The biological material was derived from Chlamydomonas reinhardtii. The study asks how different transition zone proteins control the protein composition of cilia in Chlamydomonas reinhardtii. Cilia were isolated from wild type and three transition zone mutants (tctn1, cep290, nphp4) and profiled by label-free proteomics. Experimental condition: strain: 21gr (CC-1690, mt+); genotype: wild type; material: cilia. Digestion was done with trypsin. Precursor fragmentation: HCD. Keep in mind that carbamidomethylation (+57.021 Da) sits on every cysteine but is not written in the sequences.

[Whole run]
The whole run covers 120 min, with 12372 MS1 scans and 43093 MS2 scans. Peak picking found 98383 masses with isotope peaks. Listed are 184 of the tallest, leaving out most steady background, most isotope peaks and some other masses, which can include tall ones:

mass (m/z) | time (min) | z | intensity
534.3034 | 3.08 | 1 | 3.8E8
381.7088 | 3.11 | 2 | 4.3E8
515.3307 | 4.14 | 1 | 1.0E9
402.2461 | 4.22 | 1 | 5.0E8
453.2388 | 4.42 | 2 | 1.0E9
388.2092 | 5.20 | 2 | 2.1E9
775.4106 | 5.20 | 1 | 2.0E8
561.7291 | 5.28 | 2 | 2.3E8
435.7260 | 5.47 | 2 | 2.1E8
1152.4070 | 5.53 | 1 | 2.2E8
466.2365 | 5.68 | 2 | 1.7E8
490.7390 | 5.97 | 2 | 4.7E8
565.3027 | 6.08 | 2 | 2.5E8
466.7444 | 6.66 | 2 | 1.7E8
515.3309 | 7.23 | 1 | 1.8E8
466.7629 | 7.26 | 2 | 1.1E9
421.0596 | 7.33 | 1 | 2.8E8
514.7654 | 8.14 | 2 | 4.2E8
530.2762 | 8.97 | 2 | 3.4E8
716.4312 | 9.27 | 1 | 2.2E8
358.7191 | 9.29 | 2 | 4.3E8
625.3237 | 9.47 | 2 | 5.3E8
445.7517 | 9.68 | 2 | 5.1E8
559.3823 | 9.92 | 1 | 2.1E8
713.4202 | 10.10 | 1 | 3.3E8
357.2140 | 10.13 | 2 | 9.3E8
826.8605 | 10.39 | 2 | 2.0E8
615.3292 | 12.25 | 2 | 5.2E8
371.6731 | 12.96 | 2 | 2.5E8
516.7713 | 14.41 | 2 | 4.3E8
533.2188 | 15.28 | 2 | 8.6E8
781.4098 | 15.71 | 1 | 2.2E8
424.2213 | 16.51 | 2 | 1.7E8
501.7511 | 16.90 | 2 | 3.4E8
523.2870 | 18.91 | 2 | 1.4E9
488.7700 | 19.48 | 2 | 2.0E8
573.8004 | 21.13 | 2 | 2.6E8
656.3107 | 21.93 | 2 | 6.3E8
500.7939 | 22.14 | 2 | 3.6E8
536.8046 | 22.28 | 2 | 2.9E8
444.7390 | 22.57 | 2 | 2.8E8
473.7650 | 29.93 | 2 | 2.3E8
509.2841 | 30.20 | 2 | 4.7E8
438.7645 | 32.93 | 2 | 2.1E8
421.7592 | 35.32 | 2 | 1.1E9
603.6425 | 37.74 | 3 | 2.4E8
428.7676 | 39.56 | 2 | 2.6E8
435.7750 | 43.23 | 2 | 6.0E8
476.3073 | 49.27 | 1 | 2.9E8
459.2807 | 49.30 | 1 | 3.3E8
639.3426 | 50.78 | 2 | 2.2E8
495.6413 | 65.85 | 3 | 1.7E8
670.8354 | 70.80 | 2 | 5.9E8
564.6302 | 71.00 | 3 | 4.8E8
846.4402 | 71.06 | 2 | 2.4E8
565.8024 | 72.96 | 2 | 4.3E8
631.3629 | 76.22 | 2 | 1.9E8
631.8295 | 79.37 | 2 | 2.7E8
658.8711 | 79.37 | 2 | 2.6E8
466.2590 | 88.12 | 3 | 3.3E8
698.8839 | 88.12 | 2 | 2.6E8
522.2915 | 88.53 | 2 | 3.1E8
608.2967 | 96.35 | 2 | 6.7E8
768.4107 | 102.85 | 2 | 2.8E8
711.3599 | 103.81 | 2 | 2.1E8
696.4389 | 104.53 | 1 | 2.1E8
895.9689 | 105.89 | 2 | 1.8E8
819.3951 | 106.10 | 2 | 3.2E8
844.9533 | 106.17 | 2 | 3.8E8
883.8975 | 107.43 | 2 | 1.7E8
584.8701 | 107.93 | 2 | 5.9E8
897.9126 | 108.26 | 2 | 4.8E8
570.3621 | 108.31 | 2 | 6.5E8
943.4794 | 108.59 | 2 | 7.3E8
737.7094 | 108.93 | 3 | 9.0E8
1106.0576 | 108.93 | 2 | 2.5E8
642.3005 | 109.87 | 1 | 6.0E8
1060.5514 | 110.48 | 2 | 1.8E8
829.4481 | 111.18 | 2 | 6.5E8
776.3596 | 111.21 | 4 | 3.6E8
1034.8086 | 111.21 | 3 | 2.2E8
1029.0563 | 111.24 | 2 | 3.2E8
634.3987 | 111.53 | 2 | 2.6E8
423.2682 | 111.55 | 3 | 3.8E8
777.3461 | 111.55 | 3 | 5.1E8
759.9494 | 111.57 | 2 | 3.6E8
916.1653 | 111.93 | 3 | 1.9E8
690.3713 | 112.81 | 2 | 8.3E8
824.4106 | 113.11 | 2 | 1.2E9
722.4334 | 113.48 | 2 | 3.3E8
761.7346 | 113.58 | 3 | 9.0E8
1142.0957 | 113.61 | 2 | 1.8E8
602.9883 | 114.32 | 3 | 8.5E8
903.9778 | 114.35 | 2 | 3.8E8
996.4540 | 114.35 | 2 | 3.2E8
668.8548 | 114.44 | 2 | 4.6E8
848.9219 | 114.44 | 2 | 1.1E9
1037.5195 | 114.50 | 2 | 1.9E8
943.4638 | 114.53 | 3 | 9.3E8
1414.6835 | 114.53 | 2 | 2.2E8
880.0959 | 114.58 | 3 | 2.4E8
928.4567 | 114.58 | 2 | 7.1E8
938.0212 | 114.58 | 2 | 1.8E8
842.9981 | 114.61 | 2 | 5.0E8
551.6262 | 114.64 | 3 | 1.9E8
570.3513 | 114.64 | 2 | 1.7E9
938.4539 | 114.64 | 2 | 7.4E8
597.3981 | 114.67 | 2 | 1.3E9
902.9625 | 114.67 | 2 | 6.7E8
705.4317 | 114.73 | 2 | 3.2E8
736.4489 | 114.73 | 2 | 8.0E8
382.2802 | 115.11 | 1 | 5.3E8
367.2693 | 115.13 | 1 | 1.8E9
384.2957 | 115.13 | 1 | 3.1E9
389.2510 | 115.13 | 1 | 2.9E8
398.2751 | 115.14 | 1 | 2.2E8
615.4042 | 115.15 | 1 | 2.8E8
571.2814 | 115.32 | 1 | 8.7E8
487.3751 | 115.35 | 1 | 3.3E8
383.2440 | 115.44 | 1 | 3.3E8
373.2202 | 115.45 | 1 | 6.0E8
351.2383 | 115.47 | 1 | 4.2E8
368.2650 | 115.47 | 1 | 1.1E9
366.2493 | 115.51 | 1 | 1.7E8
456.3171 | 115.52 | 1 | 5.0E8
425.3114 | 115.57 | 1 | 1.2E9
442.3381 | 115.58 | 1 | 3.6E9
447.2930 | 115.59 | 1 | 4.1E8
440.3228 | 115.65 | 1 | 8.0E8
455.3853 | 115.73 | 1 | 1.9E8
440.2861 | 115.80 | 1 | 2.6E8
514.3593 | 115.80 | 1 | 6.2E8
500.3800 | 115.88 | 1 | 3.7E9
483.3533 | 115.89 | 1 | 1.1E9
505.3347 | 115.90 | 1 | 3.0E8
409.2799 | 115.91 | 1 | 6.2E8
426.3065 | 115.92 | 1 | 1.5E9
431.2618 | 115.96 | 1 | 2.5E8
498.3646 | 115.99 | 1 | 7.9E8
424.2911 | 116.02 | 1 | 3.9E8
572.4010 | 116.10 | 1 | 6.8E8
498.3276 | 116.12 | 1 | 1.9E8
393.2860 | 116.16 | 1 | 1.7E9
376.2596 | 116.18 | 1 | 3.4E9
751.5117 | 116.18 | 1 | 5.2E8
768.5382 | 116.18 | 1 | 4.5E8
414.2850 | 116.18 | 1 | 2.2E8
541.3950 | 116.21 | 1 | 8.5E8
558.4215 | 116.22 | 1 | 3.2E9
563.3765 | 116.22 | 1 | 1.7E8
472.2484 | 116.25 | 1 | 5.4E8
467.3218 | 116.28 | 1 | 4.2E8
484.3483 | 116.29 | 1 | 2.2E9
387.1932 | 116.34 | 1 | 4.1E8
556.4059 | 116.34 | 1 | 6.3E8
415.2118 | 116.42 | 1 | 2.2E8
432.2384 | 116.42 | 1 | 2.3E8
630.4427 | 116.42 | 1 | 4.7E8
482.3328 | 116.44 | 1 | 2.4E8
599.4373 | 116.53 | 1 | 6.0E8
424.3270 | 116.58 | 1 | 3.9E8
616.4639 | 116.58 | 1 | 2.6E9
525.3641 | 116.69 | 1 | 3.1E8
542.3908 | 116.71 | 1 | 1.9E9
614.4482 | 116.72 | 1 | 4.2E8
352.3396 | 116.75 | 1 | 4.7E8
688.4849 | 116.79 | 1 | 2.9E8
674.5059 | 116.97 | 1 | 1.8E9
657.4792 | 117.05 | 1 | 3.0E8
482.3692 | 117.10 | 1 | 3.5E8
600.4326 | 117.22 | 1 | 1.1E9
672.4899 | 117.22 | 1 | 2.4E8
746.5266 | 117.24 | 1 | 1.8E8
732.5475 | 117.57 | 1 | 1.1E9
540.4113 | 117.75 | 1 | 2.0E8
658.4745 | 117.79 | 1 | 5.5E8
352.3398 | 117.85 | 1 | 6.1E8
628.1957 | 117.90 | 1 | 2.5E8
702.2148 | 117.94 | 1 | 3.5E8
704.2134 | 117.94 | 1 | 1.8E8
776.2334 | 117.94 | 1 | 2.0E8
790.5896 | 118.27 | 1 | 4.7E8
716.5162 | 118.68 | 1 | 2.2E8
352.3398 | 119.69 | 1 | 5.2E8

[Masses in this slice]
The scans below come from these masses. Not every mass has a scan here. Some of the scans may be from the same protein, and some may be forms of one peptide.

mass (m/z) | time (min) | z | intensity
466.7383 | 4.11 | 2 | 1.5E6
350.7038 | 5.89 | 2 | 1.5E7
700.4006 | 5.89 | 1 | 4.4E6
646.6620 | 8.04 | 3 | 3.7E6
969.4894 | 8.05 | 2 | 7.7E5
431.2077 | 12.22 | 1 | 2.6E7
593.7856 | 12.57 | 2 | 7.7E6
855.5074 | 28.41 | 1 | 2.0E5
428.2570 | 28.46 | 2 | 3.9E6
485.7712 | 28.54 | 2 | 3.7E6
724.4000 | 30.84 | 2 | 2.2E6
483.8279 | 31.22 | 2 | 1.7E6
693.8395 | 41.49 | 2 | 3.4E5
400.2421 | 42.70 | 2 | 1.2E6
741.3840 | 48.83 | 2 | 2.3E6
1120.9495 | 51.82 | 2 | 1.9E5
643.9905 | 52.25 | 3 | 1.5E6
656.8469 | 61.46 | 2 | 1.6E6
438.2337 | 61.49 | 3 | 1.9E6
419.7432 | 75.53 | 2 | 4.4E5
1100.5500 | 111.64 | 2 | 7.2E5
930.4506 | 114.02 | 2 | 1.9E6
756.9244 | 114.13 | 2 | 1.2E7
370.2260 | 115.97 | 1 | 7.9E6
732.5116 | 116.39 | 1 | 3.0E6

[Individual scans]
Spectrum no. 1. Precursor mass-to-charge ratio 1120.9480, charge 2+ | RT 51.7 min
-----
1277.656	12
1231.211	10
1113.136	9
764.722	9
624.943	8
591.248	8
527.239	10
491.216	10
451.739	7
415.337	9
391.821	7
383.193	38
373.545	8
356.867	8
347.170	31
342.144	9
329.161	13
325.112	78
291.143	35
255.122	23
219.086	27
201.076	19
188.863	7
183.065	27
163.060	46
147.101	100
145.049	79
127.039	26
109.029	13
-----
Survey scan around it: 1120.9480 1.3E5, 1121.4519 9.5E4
Best match: no peptide assigned

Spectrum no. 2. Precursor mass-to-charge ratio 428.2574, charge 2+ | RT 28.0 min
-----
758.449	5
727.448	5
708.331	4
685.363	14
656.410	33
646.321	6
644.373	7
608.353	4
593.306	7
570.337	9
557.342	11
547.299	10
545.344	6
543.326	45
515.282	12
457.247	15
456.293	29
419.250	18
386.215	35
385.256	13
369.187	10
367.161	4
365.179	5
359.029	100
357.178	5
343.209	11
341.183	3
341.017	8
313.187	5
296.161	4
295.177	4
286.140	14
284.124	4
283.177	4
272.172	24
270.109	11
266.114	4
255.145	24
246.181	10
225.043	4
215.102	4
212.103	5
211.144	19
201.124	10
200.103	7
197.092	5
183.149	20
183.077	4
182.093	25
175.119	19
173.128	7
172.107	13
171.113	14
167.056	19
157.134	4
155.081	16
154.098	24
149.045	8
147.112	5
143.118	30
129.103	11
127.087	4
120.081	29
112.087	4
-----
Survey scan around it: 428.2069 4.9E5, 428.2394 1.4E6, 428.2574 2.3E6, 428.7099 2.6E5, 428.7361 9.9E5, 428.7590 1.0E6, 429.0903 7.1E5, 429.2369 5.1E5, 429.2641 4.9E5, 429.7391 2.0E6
Best match: QALSALPR - near certain
Source protein: Importin subunit alpha (CHLRE_02g094350v5, A0A2K3E1G3)
Peak annotations:
y1: 175.119
y2: 272.172
y3: 385.256
y4: 456.293
y5: 543.326
y6: 656.410
y7: 727.448
b2: 200.103
b3: 313.187
y2-NH3: 255.145
b2-H2O: 182.093
b2-NH3: 183.077
b3-H2O: 295.177
b3-NH3: 296.161
a2: 172.107
p-H2O++: 419.250
imm(R-NH3): 112.087
Looks chimeric with: GLDLAPGGR, charge 2, m/z 428.24; its peaks: b2 171.113, b3 286.140, y4 386.215, y6 570.337, y7 685.363

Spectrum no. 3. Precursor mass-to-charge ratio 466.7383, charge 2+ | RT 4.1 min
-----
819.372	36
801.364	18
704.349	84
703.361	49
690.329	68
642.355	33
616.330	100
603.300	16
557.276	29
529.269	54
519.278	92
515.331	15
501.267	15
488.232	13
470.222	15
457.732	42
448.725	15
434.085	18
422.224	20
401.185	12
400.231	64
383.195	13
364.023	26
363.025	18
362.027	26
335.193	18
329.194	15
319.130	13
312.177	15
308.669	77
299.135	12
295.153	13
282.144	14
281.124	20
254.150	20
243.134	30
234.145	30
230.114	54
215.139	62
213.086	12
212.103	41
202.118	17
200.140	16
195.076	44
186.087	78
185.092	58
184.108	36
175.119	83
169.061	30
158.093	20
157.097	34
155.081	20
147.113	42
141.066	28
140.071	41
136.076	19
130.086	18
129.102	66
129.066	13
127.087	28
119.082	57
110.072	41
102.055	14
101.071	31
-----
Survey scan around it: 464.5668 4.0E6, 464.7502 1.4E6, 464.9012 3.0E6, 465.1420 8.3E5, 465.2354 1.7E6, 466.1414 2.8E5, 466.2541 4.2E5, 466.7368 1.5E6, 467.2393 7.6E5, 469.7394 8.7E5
Best match: QTSPPSTSK - near certain
Source protein: Importin subunit alpha (CHLRE_02g094350v5, A0A2K3E1G3)
Peak annotations:
y1: 147.113
y2: 234.145
y3: 335.193
y4: 422.224
y5: 519.278
y6: 616.330
y6++: 308.669
y7: 703.361
b2: 230.114
y1-H2O: 129.102
y1-NH3: 130.086
y5-H2O: 501.267
b2-H2O: 212.103
b2-NH3: 213.086
b3-H2O: 299.135
a1: 101.071
a2: 202.118
p-H2O++: 457.732
int(SPP): 282.144
int(TSPP): 383.195
int(PPSTS): 470.222

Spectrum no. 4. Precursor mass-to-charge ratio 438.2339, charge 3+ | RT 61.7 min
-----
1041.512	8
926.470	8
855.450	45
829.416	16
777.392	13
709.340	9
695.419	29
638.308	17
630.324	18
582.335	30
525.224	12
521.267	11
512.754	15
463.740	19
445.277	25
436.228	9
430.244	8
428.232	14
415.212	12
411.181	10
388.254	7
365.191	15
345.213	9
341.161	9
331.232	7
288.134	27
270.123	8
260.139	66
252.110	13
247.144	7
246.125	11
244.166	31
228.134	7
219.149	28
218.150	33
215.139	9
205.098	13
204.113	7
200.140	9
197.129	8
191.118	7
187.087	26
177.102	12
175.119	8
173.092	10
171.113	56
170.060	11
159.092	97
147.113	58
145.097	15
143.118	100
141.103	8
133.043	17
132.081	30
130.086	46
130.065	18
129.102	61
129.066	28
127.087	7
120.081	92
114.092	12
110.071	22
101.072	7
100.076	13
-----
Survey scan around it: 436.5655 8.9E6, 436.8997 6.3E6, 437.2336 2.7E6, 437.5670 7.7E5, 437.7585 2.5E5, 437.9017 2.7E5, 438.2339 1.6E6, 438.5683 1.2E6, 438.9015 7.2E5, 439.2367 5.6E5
Best match: VATWCLHNLAK - near certain
Source protein: Importin subunit alpha (CHLRE_02g094350v5, A0A2K3E1G3)
Peak annotations:
y1: 147.113
y2: 218.150
y3: 331.232
y4: 445.277
y5: 582.335
y6: 695.419
y7: 855.450
y7++: 428.232
y8++: 521.267
b2: 171.113
y1-H2O: 129.102
y1-NH3: 130.086
y2-H2O: 200.140
y8-NH3++: 512.754
a2: 143.118
a3: 244.166
int(AT-CO): 145.097
int(AT): 173.092
int(NL): 228.134
int(HN): 252.110
int(TW-CO): 260.139
int(TW-H2O): 270.123
int(TW): 288.134
int(LHN): 365.191
int(CLH): 411.181
int(HNLA): 436.228
int(CLHN): 525.224
imm(H): 110.071
imm(C(cam)): 133.043
imm(W): 159.092

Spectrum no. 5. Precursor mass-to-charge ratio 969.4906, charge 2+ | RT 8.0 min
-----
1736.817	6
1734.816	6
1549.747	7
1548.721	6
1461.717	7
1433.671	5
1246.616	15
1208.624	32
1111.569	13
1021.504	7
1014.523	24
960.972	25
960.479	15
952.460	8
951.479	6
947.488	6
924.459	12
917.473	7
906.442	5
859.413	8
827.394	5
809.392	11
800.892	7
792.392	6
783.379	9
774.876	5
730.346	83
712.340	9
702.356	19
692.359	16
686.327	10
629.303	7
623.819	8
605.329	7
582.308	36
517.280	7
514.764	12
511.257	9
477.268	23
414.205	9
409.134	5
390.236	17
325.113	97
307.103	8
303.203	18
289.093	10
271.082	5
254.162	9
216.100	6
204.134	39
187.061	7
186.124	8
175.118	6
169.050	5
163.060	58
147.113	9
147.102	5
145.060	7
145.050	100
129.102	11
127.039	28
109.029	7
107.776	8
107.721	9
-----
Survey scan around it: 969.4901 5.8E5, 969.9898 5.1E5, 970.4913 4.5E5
Best match: RPSGSGSTPPPPQSQSSVGK - near certain
Source protein: Importin subunit alpha (CHLRE_02g094350v5, A0A2K3E1G3)
Peak annotations:
y1: 147.113
y2: 204.134
y3: 303.203
y4: 390.236
y5: 477.268
y6: 605.329
y7: 692.359
y9: 917.473
y10: 1014.523
y11: 1111.569
y12: 1208.624
b2: 254.162
b7: 629.303
b8: 730.346
b9: 827.394
b10: 924.459
b11: 1021.504
b11++: 511.257
b13: 1246.616
b13++: 623.819
b15: 1461.717
b16: 1548.721
b16++: 774.876
b18: 1734.816
y1-H2O: 129.102
y2-H2O: 186.124
b8-H2O: 712.340
b9-H2O: 809.392
b10-H2O: 906.442
b18-NH3++: 859.413
a8: 702.356
p-H2O++: 960.479
p-NH3++: 960.972
int(SG): 145.060
int(QS): 216.100
int(PPPPQ): 517.280

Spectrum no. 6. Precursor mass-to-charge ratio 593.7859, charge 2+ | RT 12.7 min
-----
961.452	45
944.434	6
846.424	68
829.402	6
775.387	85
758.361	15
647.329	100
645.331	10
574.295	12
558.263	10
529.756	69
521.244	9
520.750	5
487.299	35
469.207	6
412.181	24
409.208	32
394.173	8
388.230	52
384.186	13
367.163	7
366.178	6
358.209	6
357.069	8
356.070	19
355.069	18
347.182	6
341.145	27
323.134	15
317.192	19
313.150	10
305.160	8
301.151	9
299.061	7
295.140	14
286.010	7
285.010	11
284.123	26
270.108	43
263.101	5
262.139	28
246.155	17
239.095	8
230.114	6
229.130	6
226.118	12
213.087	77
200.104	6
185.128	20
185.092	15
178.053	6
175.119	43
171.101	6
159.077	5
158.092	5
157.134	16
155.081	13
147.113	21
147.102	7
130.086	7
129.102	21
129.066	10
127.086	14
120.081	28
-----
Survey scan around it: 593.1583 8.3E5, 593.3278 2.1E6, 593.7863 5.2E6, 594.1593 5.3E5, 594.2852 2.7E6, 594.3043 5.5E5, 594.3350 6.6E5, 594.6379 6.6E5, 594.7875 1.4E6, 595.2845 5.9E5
Best match: AGPDAQCVAAAR - near certain
Source protein: Importin subunit alpha (CHLRE_02g094350v5, A0A2K3E1G3)
Peak annotations:
y1: 175.119
y2: 246.155
y3: 317.192
y4: 388.230
y5: 487.299
y6: 647.329
y7: 775.387
y8: 846.424
y9: 961.452
y10++: 529.756
y11++: 558.263
b2: 129.066
b3: 226.118
b4: 341.145
b5: 412.181
y1-NH3: 158.092
y2-NH3: 229.130
y7-NH3: 758.361
y8-NH3: 829.402
y10-H2O++: 520.750
y10-NH3++: 521.244
b4-H2O: 323.134
b5-H2O: 394.173
a4: 313.150
a5: 384.186
int(GP-CO): 127.086
int(GP): 155.081
int(PD-CO): 185.092
int(AQ): 200.104
int(PD): 213.087
int(GPD): 270.108
int(PDA): 284.123

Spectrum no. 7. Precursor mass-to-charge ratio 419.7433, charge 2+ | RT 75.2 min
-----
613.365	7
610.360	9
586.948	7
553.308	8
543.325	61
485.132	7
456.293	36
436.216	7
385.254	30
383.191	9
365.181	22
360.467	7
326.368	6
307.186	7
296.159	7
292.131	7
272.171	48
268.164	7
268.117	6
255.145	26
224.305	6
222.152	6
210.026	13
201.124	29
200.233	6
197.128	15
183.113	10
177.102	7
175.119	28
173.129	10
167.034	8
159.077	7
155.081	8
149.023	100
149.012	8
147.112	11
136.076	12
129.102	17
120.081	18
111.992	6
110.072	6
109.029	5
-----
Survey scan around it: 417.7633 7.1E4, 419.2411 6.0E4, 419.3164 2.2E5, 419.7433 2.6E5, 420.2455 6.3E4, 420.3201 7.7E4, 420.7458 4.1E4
Relative to scan 2, the neutral mass is about 17.03 Da lighter. Shared peaks include that scan's y1, y2, y3, y4 and y5. Shifted by that mass: scan 2's b3 to 296.159.
Best match: (-17.03)-QALSALPR - near certain
Source protein: Importin subunit alpha (CHLRE_02g094350v5, A0A2K3E1G3)
Peak annotations:
y1: 175.119
y2: 272.171
y3: 385.254
y4: 456.293
y5: 543.325
b3: 296.159
b4: 383.191
y2-NH3: 255.145
b4-H2O: 365.181
b5-H2O: 436.216
a2: 155.081
a3: 268.164
int(SA): 159.077
int(LS-CO): 173.129
int(LS-H2O): 183.113
int(LS): 201.124

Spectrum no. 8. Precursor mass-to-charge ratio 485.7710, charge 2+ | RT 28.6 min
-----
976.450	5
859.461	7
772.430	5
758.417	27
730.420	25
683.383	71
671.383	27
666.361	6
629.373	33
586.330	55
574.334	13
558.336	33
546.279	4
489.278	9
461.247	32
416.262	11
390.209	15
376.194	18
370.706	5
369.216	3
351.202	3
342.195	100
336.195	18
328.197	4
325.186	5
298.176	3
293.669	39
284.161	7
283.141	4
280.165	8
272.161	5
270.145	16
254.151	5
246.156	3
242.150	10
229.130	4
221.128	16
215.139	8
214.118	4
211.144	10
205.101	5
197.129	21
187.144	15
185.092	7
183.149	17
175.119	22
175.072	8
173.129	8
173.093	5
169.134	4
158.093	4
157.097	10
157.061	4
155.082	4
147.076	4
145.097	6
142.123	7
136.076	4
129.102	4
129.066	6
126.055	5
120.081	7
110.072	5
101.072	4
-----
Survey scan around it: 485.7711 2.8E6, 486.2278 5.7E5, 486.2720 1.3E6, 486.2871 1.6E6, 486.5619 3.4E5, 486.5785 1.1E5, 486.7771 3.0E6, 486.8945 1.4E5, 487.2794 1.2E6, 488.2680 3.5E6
Best match: SSLPPIGGSR - near certain
Source protein: Importin subunit alpha (CHLRE_02g094350v5, A0A2K3E1G3)
Peak annotations:
y1: 175.119
y4: 376.194
y5: 489.278
y6: 586.330
y6++: 293.669
y7: 683.383
y7++: 342.195
b2: 175.072
y1-NH3: 158.093
y7-NH3: 666.361
b2-H2O: 157.061
b3-H2O: 270.145
a2: 147.076
int(LP-CO): 183.149
int(LP): 211.144
int(SLP-H2O): 280.165
int(SLP): 298.176
int(PIGG): 325.186
Looks chimeric with: AGLTAAAAVAR, charge 2, m/z 486.29; its peaks: b2 129.066, b3 242.150, y2 246.156, y4 416.262, y6 558.336, y7 629.373, y8 730.420

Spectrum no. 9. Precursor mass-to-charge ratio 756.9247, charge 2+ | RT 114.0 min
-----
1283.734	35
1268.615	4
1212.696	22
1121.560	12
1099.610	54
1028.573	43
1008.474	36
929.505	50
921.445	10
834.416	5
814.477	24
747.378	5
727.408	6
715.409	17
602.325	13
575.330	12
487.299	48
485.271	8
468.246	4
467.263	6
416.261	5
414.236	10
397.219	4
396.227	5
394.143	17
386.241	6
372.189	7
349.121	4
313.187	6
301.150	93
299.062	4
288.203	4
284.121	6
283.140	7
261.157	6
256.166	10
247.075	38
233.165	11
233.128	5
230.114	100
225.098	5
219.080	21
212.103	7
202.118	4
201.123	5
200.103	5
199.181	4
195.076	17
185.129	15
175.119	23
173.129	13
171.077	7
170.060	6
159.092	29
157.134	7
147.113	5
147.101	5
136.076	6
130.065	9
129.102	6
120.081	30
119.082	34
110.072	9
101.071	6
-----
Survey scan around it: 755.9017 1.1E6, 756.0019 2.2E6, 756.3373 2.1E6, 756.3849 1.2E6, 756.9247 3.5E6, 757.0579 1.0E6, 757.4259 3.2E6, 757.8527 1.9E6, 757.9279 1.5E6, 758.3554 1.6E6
Best match: TQALAVDVLDAGALR - near certain
Source protein: Importin subunit alpha (CHLRE_02g094350v5, A0A2K3E1G3)
Peak annotations:
y1: 175.119
y2: 288.203
y4: 416.261
y5: 487.299
y6: 602.325
y7: 715.409
y8: 814.477
y9: 929.505
y10: 1028.573
y11: 1099.610
y12: 1212.696
y13: 1283.734
b2: 230.114
b3: 301.150
b4: 414.236
b5: 485.271
b2-H2O: 212.103
b3-H2O: 283.140
b3-NH3: 284.121
b4-H2O: 396.227
b5-H2O: 467.263
b5-NH3: 468.246
a2: 202.118
a4: 386.241
int(AL-CO): 157.134
int(AL): 185.129
int(QA): 200.103
int(ALA): 256.166
int(QAL): 313.187
imm(Q): 101.071
Looks chimeric with: DMFISSSGDWTIR, charge 2, m/z 757.85; its peaks: b2 247.075, b3 394.143, y4 575.330, y6 747.378, y8 921.445, y9 1008.474, y10 1121.560

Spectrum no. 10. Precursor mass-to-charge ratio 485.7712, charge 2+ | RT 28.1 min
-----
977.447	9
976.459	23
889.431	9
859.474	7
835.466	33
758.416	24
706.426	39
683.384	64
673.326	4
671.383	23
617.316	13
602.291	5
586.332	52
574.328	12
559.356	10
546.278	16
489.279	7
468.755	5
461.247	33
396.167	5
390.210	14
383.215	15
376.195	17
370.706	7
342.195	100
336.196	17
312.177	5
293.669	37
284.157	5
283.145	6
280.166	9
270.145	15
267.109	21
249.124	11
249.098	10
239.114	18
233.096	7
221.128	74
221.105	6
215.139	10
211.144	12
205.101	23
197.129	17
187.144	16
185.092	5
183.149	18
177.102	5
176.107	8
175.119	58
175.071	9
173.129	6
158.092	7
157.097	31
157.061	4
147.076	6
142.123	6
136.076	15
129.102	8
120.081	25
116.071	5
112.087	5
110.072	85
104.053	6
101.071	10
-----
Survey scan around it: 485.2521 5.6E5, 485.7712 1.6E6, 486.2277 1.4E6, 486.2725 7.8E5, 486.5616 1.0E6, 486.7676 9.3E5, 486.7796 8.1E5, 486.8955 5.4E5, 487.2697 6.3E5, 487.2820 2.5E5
Same precursor as scan 8. Recurring here: scan 8's b2, y1, y4, y5, y6, y6++, y7 and y7++.
Best match: SSLPPIGGSR - near certain
Source protein: Importin subunit alpha (CHLRE_02g094350v5, A0A2K3E1G3)
Peak annotations:
y1: 175.119
y4: 376.195
y5: 489.279
y6: 586.332
y6++: 293.669
y7: 683.384
y7++: 342.195
b2: 175.071
y1-NH3: 158.092
b2-H2O: 157.061
b3-H2O: 270.145
a2: 147.076
imm(R-NH3): 112.087

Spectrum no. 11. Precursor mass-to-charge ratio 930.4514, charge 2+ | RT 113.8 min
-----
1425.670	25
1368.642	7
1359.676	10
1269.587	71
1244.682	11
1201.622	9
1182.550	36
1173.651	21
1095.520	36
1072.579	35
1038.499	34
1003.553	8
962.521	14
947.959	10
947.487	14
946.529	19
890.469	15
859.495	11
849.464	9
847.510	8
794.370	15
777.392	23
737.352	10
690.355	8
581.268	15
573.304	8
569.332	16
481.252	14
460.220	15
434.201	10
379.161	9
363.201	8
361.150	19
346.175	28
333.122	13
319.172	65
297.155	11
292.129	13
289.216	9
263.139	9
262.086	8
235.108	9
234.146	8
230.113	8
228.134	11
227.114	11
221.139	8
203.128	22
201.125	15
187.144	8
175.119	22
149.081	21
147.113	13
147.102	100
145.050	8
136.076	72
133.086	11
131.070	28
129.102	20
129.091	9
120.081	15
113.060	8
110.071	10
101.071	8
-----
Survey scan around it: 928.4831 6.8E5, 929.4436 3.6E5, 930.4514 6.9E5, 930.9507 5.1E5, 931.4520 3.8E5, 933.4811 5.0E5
Best match: no reliable match

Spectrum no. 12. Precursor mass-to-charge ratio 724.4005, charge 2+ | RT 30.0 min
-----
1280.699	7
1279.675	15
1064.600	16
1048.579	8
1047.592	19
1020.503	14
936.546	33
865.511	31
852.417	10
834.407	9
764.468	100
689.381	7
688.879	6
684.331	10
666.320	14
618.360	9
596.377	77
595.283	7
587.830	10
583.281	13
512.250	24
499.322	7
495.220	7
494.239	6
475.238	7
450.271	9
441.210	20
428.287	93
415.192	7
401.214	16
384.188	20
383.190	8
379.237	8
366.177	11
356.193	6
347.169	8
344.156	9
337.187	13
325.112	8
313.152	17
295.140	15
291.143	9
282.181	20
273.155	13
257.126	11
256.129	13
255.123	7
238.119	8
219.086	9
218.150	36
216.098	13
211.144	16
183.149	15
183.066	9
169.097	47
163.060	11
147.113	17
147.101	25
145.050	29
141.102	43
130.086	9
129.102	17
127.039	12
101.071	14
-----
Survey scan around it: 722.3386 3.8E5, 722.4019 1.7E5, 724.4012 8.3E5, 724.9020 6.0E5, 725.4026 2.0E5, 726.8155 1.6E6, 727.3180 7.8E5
Best match: APSQQATPAPAPLAK - near certain
Source protein: Importin subunit alpha (CHLRE_02g094350v5, A0A2K3E1G3)
Peak annotations:
y1: 147.113
y2: 218.150
y4: 428.287
y5: 499.322
y6: 596.377
y8: 764.468
y9: 865.511
y10: 936.546
y11: 1064.600
y14++: 688.879
b2: 169.097
b3: 256.129
b4: 384.188
b5: 512.250
b6: 583.281
b7: 684.331
b9: 852.417
b11: 1020.503
y1-H2O: 129.102
y1-NH3: 130.086
y11-NH3: 1047.592
y12-H2O++: 587.830
b3-H2O: 238.119
b4-H2O: 366.177
b5-H2O: 494.239
b5-NH3: 495.220
b7-H2O: 666.320
b9-H2O: 834.407
a2: 141.102
a4: 356.193
int(PL-CO): 183.149
int(PL): 211.144
int(SQ): 216.098
int(QQ): 257.126
int(APL): 282.181
int(PSQ-H2O): 295.140
int(PSQ): 313.152
int(PAPA): 337.187
int(SQQ): 344.156
int(PAPL): 379.237
int(SQQA): 415.192
int(PSQQ): 441.210
int(PAPLA): 450.271
imm(Q): 101.071
y14++ 13C: 689.381

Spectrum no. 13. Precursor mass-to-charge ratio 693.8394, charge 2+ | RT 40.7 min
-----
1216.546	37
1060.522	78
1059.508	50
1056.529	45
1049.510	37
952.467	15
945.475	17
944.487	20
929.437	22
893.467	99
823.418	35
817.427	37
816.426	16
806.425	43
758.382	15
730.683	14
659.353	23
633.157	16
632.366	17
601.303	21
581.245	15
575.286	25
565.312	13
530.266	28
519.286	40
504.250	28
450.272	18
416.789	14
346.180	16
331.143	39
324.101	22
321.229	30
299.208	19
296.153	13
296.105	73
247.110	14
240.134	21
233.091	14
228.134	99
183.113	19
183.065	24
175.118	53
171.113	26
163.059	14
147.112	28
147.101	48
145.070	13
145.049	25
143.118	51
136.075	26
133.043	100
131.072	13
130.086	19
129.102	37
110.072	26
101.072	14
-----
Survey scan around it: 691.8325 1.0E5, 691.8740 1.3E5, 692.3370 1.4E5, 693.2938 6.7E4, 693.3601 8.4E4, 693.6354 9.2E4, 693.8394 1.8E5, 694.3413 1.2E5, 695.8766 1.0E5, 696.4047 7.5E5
Best match: unidentified

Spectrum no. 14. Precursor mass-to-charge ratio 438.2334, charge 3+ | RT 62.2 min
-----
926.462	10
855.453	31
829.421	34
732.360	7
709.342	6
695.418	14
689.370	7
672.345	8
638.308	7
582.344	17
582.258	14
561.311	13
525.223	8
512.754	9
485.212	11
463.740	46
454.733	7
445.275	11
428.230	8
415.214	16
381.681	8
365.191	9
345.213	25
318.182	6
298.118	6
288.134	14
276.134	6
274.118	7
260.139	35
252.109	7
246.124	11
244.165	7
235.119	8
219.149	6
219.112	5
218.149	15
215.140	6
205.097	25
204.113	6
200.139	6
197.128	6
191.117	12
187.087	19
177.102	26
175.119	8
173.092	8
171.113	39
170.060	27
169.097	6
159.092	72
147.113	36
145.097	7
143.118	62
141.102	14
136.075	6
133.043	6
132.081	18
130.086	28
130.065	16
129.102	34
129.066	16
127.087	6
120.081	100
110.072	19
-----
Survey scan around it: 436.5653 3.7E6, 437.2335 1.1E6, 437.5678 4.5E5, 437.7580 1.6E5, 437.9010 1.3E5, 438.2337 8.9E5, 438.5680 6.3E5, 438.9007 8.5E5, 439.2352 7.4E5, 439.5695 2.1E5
The same precursor as scan 4. Shared peaks include that scan's b2, y1, y2, y4, y5, y6, y7 and y7++.
Best match: VATWCLHNLAK - near certain
Source protein: Importin subunit alpha (CHLRE_02g094350v5, A0A2K3E1G3)
Peak annotations:
y1: 147.113
y2: 218.149
y4: 445.275
y5: 582.344
y6: 695.418
y7: 855.453
y7++: 428.230
b2: 171.113
y1-H2O: 129.102
y1-NH3: 130.086
y2-H2O: 200.139
y8-NH3++: 512.754
a2: 143.118
a3: 244.165
int(LHN): 365.191
int(CLHN): 525.223
imm(H): 110.072
imm(C(cam)): 133.043
imm(W): 159.092

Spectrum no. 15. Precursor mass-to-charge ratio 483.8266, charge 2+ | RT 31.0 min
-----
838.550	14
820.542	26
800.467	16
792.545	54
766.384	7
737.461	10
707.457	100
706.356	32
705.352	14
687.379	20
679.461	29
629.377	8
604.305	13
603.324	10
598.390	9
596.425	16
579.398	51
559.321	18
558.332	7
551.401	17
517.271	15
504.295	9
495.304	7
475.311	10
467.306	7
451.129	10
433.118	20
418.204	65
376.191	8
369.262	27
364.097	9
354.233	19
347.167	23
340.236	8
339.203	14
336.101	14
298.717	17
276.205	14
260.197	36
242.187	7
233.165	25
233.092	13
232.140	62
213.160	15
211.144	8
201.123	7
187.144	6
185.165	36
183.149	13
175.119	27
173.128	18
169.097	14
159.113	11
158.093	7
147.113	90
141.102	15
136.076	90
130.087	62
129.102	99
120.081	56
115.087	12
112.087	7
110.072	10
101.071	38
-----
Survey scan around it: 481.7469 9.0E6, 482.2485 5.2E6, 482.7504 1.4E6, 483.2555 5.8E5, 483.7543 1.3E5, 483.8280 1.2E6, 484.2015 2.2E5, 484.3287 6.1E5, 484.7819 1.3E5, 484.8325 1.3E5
Best match: LVRPLQLK - near certain
Source protein: SAP domain-containing protein (CHLRE_11g467576v5, A0A2K3D7C1)
Peak annotations:
y1: 147.113
y2: 260.197
y5: 598.390
b2: 213.160
b3: 369.262
b5: 579.398
b6: 707.457
b6++: 354.233
b7: 820.542
y1-H2O: 129.102
y1-NH3: 130.087
y2-H2O: 242.187
y6-NH3: 737.461
a2: 185.165
a5: 551.401
a6: 679.461
a7: 792.545
p-NH3++: 475.311
int(PLQ): 339.203
int(RPLQ): 495.304
imm(Q): 101.071
imm(R-NH3): 112.087

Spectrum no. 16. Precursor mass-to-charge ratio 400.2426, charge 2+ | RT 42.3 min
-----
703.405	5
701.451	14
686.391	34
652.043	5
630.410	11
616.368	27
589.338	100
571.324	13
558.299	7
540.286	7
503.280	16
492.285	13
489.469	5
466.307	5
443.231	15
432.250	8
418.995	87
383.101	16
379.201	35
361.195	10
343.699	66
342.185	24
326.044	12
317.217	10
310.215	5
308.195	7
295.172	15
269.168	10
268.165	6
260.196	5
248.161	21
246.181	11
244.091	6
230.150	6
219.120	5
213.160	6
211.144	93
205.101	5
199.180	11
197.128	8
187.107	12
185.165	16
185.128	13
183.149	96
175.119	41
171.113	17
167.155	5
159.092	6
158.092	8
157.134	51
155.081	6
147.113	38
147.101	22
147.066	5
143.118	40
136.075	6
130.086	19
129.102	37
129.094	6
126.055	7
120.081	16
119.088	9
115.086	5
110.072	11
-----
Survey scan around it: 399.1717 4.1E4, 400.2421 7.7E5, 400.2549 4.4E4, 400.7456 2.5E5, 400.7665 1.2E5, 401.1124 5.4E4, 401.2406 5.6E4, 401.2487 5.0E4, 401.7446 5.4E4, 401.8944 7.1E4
Best match: LPPLMTK - near certain
Source protein: Importin subunit alpha (CHLRE_02g094350v5, A0A2K3E1G3)
Peak annotations:
y1: 147.113
y2: 248.161
y3: 379.201
y4: 492.285
y5: 589.338
y5++: 295.172
y6: 686.391
y6++: 343.699
b2: 211.144
b3: 308.195
y1-H2O: 129.102
y1-NH3: 130.086
y2-H2O: 230.150
y5-H2O: 571.324
a2: 183.149
int(PLM): 342.185
int(PLMT): 443.231
int(PPLMT): 540.286

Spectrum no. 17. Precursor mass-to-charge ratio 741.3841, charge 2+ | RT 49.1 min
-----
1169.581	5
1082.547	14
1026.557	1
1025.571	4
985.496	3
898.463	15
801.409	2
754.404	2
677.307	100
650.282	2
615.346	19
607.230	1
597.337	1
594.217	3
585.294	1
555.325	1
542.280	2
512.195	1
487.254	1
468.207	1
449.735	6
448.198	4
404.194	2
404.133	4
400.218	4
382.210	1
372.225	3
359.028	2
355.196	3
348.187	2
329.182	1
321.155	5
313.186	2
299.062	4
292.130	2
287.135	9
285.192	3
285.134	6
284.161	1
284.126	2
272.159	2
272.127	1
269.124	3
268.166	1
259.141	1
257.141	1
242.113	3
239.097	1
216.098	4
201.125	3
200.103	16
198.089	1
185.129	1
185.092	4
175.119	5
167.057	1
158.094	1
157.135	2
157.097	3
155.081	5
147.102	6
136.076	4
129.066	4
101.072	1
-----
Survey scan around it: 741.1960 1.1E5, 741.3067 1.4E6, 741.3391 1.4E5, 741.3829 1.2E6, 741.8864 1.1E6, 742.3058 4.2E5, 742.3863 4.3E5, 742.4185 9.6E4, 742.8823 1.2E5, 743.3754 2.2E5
Best match: GAALSPSPGEPGLGSGK - near certain
Source protein: Importin subunit alpha (CHLRE_02g094350v5, A0A2K3E1G3)
Peak annotations:
y4: 348.187
y7: 615.346
y9: 801.409
y10: 898.463
y10++: 449.735
y11: 985.496
y12: 1082.547
y13: 1169.581
y13++: 585.294
b2: 129.066
b3: 200.103
b4: 313.186
b5: 400.218
y7-H2O: 597.337
b5-H2O: 382.210
a2: 101.072
a4: 285.192
a5: 372.225
int(SPG): 242.113
int(PGL): 268.166
int(ALS): 272.159
int(PGE): 284.126
int(PSPGE): 468.207

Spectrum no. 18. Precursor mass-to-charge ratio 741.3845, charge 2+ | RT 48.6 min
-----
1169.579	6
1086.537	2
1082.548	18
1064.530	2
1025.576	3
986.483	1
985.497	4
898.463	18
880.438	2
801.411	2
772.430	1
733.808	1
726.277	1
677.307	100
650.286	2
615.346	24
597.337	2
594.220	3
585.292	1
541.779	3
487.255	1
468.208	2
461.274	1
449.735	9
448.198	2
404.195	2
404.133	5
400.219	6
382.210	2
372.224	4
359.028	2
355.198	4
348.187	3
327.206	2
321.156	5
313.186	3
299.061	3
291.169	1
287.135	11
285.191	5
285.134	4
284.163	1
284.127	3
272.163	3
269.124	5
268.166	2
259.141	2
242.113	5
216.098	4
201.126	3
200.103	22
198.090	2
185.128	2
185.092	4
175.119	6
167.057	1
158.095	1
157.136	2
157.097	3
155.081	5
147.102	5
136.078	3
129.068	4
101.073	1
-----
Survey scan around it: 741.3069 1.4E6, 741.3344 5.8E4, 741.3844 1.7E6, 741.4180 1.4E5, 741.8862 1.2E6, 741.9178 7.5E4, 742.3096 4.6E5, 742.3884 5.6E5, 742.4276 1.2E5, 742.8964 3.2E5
Same precursor as scan 17. Shared peaks include scan 17's y7, y9, y10, y10++, y11, y12, y13 and y13++.
Best match: GAALSPSPGEPGLGSGK - near certain
Source protein: Importin subunit alpha (CHLRE_02g094350v5, A0A2K3E1G3)
Peak annotations:
y3: 291.169
y4: 348.187
y5: 461.274
y7: 615.346
y9: 801.411
y10: 898.463
y10++: 449.735
y11: 985.497
y12: 1082.548
y12++: 541.779
y13: 1169.579
y13++: 585.292
b2: 129.068
b3: 200.103
b4: 313.186
b5: 400.219
y7-H2O: 597.337
y12-H2O: 1064.530
b5-H2O: 382.210
a2: 101.073
a4: 285.191
a5: 372.224
int(SPG): 242.113
int(PGL): 268.166
int(PSPGE): 468.208

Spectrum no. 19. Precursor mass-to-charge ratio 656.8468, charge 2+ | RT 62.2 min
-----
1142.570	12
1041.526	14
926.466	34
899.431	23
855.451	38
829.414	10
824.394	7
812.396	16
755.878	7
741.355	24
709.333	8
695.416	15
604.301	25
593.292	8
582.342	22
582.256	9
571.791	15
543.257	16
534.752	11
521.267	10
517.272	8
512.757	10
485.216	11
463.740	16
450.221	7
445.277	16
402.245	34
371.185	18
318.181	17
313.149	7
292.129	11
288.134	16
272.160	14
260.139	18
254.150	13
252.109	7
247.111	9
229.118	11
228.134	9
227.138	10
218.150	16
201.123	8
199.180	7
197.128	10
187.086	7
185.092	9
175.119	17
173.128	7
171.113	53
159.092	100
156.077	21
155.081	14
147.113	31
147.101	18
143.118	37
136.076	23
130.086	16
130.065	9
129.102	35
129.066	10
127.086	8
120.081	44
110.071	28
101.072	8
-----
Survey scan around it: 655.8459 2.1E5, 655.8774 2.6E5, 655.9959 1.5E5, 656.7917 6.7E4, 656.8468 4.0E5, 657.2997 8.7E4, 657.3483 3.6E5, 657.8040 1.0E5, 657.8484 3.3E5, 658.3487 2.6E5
Same neutral mass as scan 14, in a different charge state and at about the same time. Recurring here: scan 14's b2, y1, y2, y4, y5, y6 and y7.
Best match: VATWCLHNLAK - near certain
Source protein: Importin subunit alpha (CHLRE_02g094350v5, A0A2K3E1G3)
Peak annotations:
y1: 147.113
y2: 218.150
y4: 445.277
y5: 582.342
y6: 695.416
y7: 855.451
y8: 1041.526
y8++: 521.267
y9: 1142.570
y9++: 571.791
b2: 171.113
b3: 272.160
y1-H2O: 129.102
y1-NH3: 130.086
y2-NH3: 201.123
y8-NH3++: 512.757
b3-H2O: 254.150
a2: 143.118
int(NL): 228.134
int(HN): 252.109
int(TW-CO): 260.139
int(TW): 288.134
imm(H): 110.071
imm(W): 159.092

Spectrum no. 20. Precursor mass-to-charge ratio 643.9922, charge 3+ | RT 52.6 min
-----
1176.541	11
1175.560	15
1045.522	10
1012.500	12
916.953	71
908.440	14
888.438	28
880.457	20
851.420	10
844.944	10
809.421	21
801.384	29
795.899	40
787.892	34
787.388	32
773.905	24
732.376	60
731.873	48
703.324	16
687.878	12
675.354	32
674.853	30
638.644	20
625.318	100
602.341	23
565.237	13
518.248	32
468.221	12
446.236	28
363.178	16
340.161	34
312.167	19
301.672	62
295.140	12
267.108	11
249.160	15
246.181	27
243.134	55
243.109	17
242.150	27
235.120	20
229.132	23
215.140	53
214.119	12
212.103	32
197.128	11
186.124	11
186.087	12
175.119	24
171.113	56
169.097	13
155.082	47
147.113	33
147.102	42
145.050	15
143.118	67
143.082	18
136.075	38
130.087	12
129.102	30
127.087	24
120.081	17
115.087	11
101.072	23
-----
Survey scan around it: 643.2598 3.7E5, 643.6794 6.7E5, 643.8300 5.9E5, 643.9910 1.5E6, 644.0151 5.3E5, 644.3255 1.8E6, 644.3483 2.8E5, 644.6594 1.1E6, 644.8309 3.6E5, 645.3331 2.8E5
Best match: PGGQQNVGNFITDRPSSR - near certain
Source protein: SAP domain-containing protein (CHLRE_11g467576v5, A0A2K3D7C1)
Peak annotations:
y1: 175.119
y4: 446.236
y5: 602.341
y5++: 301.672
y11++: 625.318
y12++: 674.853
y13++: 731.873
y14++: 795.899
y16++: 888.438
y17++: 916.953
b2: 155.082
b3: 212.103
b4: 340.161
b5: 468.221
y7-NH3: 801.384
y14-NH3++: 787.388
y15-NH3++: 851.420
y17-NH3++: 908.440
b6-NH3: 565.237
a2: 127.087
a4: 312.167
int(GQ): 186.087
int(NV-CO): 186.124
int(IT-H2O): 197.128
int(NV): 214.119
int(IT): 215.140
int(QN): 243.109
imm(Q): 101.072
imm(F): 120.081
y12++ 13C: 675.354
y13++ 13C: 732.376
y14-NH3++ 13C: 787.892

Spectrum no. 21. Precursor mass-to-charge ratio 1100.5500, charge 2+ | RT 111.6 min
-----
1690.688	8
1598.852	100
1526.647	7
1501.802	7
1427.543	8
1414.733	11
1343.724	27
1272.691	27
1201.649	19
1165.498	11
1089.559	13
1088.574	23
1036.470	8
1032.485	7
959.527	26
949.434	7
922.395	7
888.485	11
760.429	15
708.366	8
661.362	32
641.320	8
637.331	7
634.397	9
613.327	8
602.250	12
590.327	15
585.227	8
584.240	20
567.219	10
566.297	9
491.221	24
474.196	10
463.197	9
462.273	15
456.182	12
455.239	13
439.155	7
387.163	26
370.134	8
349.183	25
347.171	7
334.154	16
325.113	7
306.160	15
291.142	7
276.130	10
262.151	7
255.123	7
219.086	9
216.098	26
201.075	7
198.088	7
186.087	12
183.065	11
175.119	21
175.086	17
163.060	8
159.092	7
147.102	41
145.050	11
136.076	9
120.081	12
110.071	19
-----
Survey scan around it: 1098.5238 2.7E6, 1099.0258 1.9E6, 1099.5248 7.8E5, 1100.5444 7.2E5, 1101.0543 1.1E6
Best match: SQSGGGQPSAAALEAQVAQLSSR - near certain
Source protein: Importin subunit alpha (CHLRE_02g094350v5, A0A2K3E1G3)
Peak annotations:
y1: 175.119
y2: 262.151
y3: 349.183
y4: 462.273
y5: 590.327
y6: 661.362
y7: 760.429
y8: 888.485
y9: 959.527
y10: 1088.574
y11: 1201.649
y12: 1272.691
y13: 1343.724
y15: 1501.802
y16: 1598.852
b2: 216.098
b6: 474.196
b7: 602.250
b2-H2O: 198.088
b6-H2O: 456.182
b7-H2O: 584.240
b7-NH3: 585.227
int(GQ): 186.087

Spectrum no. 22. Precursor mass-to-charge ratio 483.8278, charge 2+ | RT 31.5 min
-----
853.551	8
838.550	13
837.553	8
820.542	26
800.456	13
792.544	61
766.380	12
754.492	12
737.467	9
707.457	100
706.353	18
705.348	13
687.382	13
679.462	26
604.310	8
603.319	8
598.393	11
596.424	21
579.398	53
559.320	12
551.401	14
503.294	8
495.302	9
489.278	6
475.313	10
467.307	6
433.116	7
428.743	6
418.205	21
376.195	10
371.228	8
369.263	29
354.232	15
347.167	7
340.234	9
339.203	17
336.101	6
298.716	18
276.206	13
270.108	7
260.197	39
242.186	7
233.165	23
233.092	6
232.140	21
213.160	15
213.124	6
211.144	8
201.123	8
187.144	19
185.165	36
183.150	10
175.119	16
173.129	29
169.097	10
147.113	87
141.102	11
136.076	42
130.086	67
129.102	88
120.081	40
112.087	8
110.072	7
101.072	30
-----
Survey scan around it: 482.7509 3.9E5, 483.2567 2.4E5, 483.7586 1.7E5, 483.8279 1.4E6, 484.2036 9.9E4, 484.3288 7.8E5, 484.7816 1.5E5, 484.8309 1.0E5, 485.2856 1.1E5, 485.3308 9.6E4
Same precursor as scan 15. Recurring here: scan 15's b3, b5, b6, b6++, b7, y1, y2 and y5.
Best match: LVRPLQLK - near certain
Source protein: SAP domain-containing protein (CHLRE_11g467576v5, A0A2K3D7C1)
Peak annotations:
y1: 147.113
y2: 260.197
y5: 598.393
y6: 754.492
b2: 213.160
b3: 369.263
b5: 579.398
b6: 707.457
b6++: 354.232
b7: 820.542
y1-H2O: 129.102
y1-NH3: 130.086
y2-H2O: 242.186
y3-NH3: 371.228
y6-NH3: 737.467
a2: 185.165
a5: 551.401
a6: 679.462
a7: 792.544
p-NH3++: 475.313
int(PL-CO): 183.150
int(PL): 211.144
int(PLQ): 339.203
int(RPLQ): 495.302
imm(Q): 101.072
imm(R-NH3): 112.087

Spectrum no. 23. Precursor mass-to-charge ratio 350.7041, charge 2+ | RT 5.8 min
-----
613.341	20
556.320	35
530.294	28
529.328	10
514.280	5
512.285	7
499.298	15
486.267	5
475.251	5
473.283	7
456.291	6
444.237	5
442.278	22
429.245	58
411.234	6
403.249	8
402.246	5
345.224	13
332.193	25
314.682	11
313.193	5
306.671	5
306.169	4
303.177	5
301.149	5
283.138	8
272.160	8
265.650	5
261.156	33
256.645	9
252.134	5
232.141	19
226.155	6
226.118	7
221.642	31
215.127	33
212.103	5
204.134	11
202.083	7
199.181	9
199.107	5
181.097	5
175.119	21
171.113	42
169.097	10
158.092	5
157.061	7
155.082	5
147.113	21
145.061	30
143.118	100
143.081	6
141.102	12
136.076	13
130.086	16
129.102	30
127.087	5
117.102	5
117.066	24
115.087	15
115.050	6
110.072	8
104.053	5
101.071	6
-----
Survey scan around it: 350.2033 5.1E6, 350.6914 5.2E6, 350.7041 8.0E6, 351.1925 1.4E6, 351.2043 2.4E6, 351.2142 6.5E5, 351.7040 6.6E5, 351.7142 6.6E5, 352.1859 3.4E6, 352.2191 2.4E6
Best match: GLTPAGGK - near certain
Source protein: SAP domain-containing protein (CHLRE_11g467576v5, A0A2K3D7C1)
Peak annotations:
y1: 147.113
y2: 204.134
y3: 261.156
y4: 332.193
y5: 429.245
y5++: 215.127
y6: 530.294
y6++: 265.650
b2: 171.113
b3: 272.160
y1-H2O: 129.102
y1-NH3: 130.086
y6-H2O: 512.285
y6-H2O++: 256.645
a2: 143.118
int(GG): 115.050
int(PA-CO): 141.102
int(PA): 169.097
int(TP-H2O): 181.097
int(TP): 199.107
int(PAG): 226.118
int(PAGG): 283.138

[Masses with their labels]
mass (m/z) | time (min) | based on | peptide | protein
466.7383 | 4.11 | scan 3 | QTSPPSTSK | Importin subunit alpha (A0A2K3E1G3)
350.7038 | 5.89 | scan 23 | GLTPAGGK | SAP domain-containing protein (A0A2K3D7C1)
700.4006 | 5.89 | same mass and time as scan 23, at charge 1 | GLTPAGGK | SAP domain-containing protein (A0A2K3D7C1)
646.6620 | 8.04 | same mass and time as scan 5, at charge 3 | RPSGSGSTPPPPQSQSSVGK | Importin subunit alpha (A0A2K3E1G3)
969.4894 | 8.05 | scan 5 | RPSGSGSTPPPPQSQSSVGK | Importin subunit alpha (A0A2K3E1G3)
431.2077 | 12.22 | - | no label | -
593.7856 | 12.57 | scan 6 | AGPDAQCVAAAR | Importin subunit alpha (A0A2K3E1G3)
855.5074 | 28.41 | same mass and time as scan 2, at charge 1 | QALSALPR | Importin subunit alpha (A0A2K3E1G3)
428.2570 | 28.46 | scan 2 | QALSALPR | Importin subunit alpha (A0A2K3E1G3)
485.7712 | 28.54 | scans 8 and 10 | SSLPPIGGSR | Importin subunit alpha (A0A2K3E1G3)
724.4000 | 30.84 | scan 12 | APSQQATPAPAPLAK | Importin subunit alpha (A0A2K3E1G3)
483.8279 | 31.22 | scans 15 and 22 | LVRPLQLK | SAP domain-containing protein (A0A2K3D7C1)
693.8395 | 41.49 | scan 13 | no label | -
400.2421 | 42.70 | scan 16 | LPPLMTK | Importin subunit alpha (A0A2K3E1G3)
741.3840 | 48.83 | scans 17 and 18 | GAALSPSPGEPGLGSGK | Importin subunit alpha (A0A2K3E1G3)
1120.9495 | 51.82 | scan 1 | no label | -
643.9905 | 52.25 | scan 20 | PGGQQNVGNFITDRPSSR | SAP domain-containing protein (A0A2K3D7C1)
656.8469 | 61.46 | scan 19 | VATWCLHNLAK | Importin subunit alpha (A0A2K3E1G3)
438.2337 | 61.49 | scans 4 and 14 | VATWCLHNLAK | Importin subunit alpha (A0A2K3E1G3)
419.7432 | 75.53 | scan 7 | (-17.03)-QALSALPR | Importin subunit alpha (A0A2K3E1G3)
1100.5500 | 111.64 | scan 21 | SQSGGGQPSAAALEAQVAQLSSR | Importin subunit alpha (A0A2K3E1G3)
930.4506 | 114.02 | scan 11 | no label | -
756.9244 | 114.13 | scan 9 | TQALAVDVLDAGALR | Importin subunit alpha (A0A2K3E1G3)
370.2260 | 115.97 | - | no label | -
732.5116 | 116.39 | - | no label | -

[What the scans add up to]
- Scans 2, 3, 4, 5, 6, 7, 8, 9, 10, 12, 14, 16, 17, 18, 19 and 21: 11 peptides of Importin subunit alpha (CHLRE_02g094350v5, A0A2K3E1G3). These scans cover residues 10-35, 119-160, 164-173, 220-254, 374-388, 414-424 and 473-480 of its 721 residues.
- Scans 15, 20, 22 and 23: 3 peptides of SAP domain-containing protein (CHLRE_11g467576v5, A0A2K3D7C1). These scans cover residues 13-20, 35-42 and 284-301 of its 315 residues.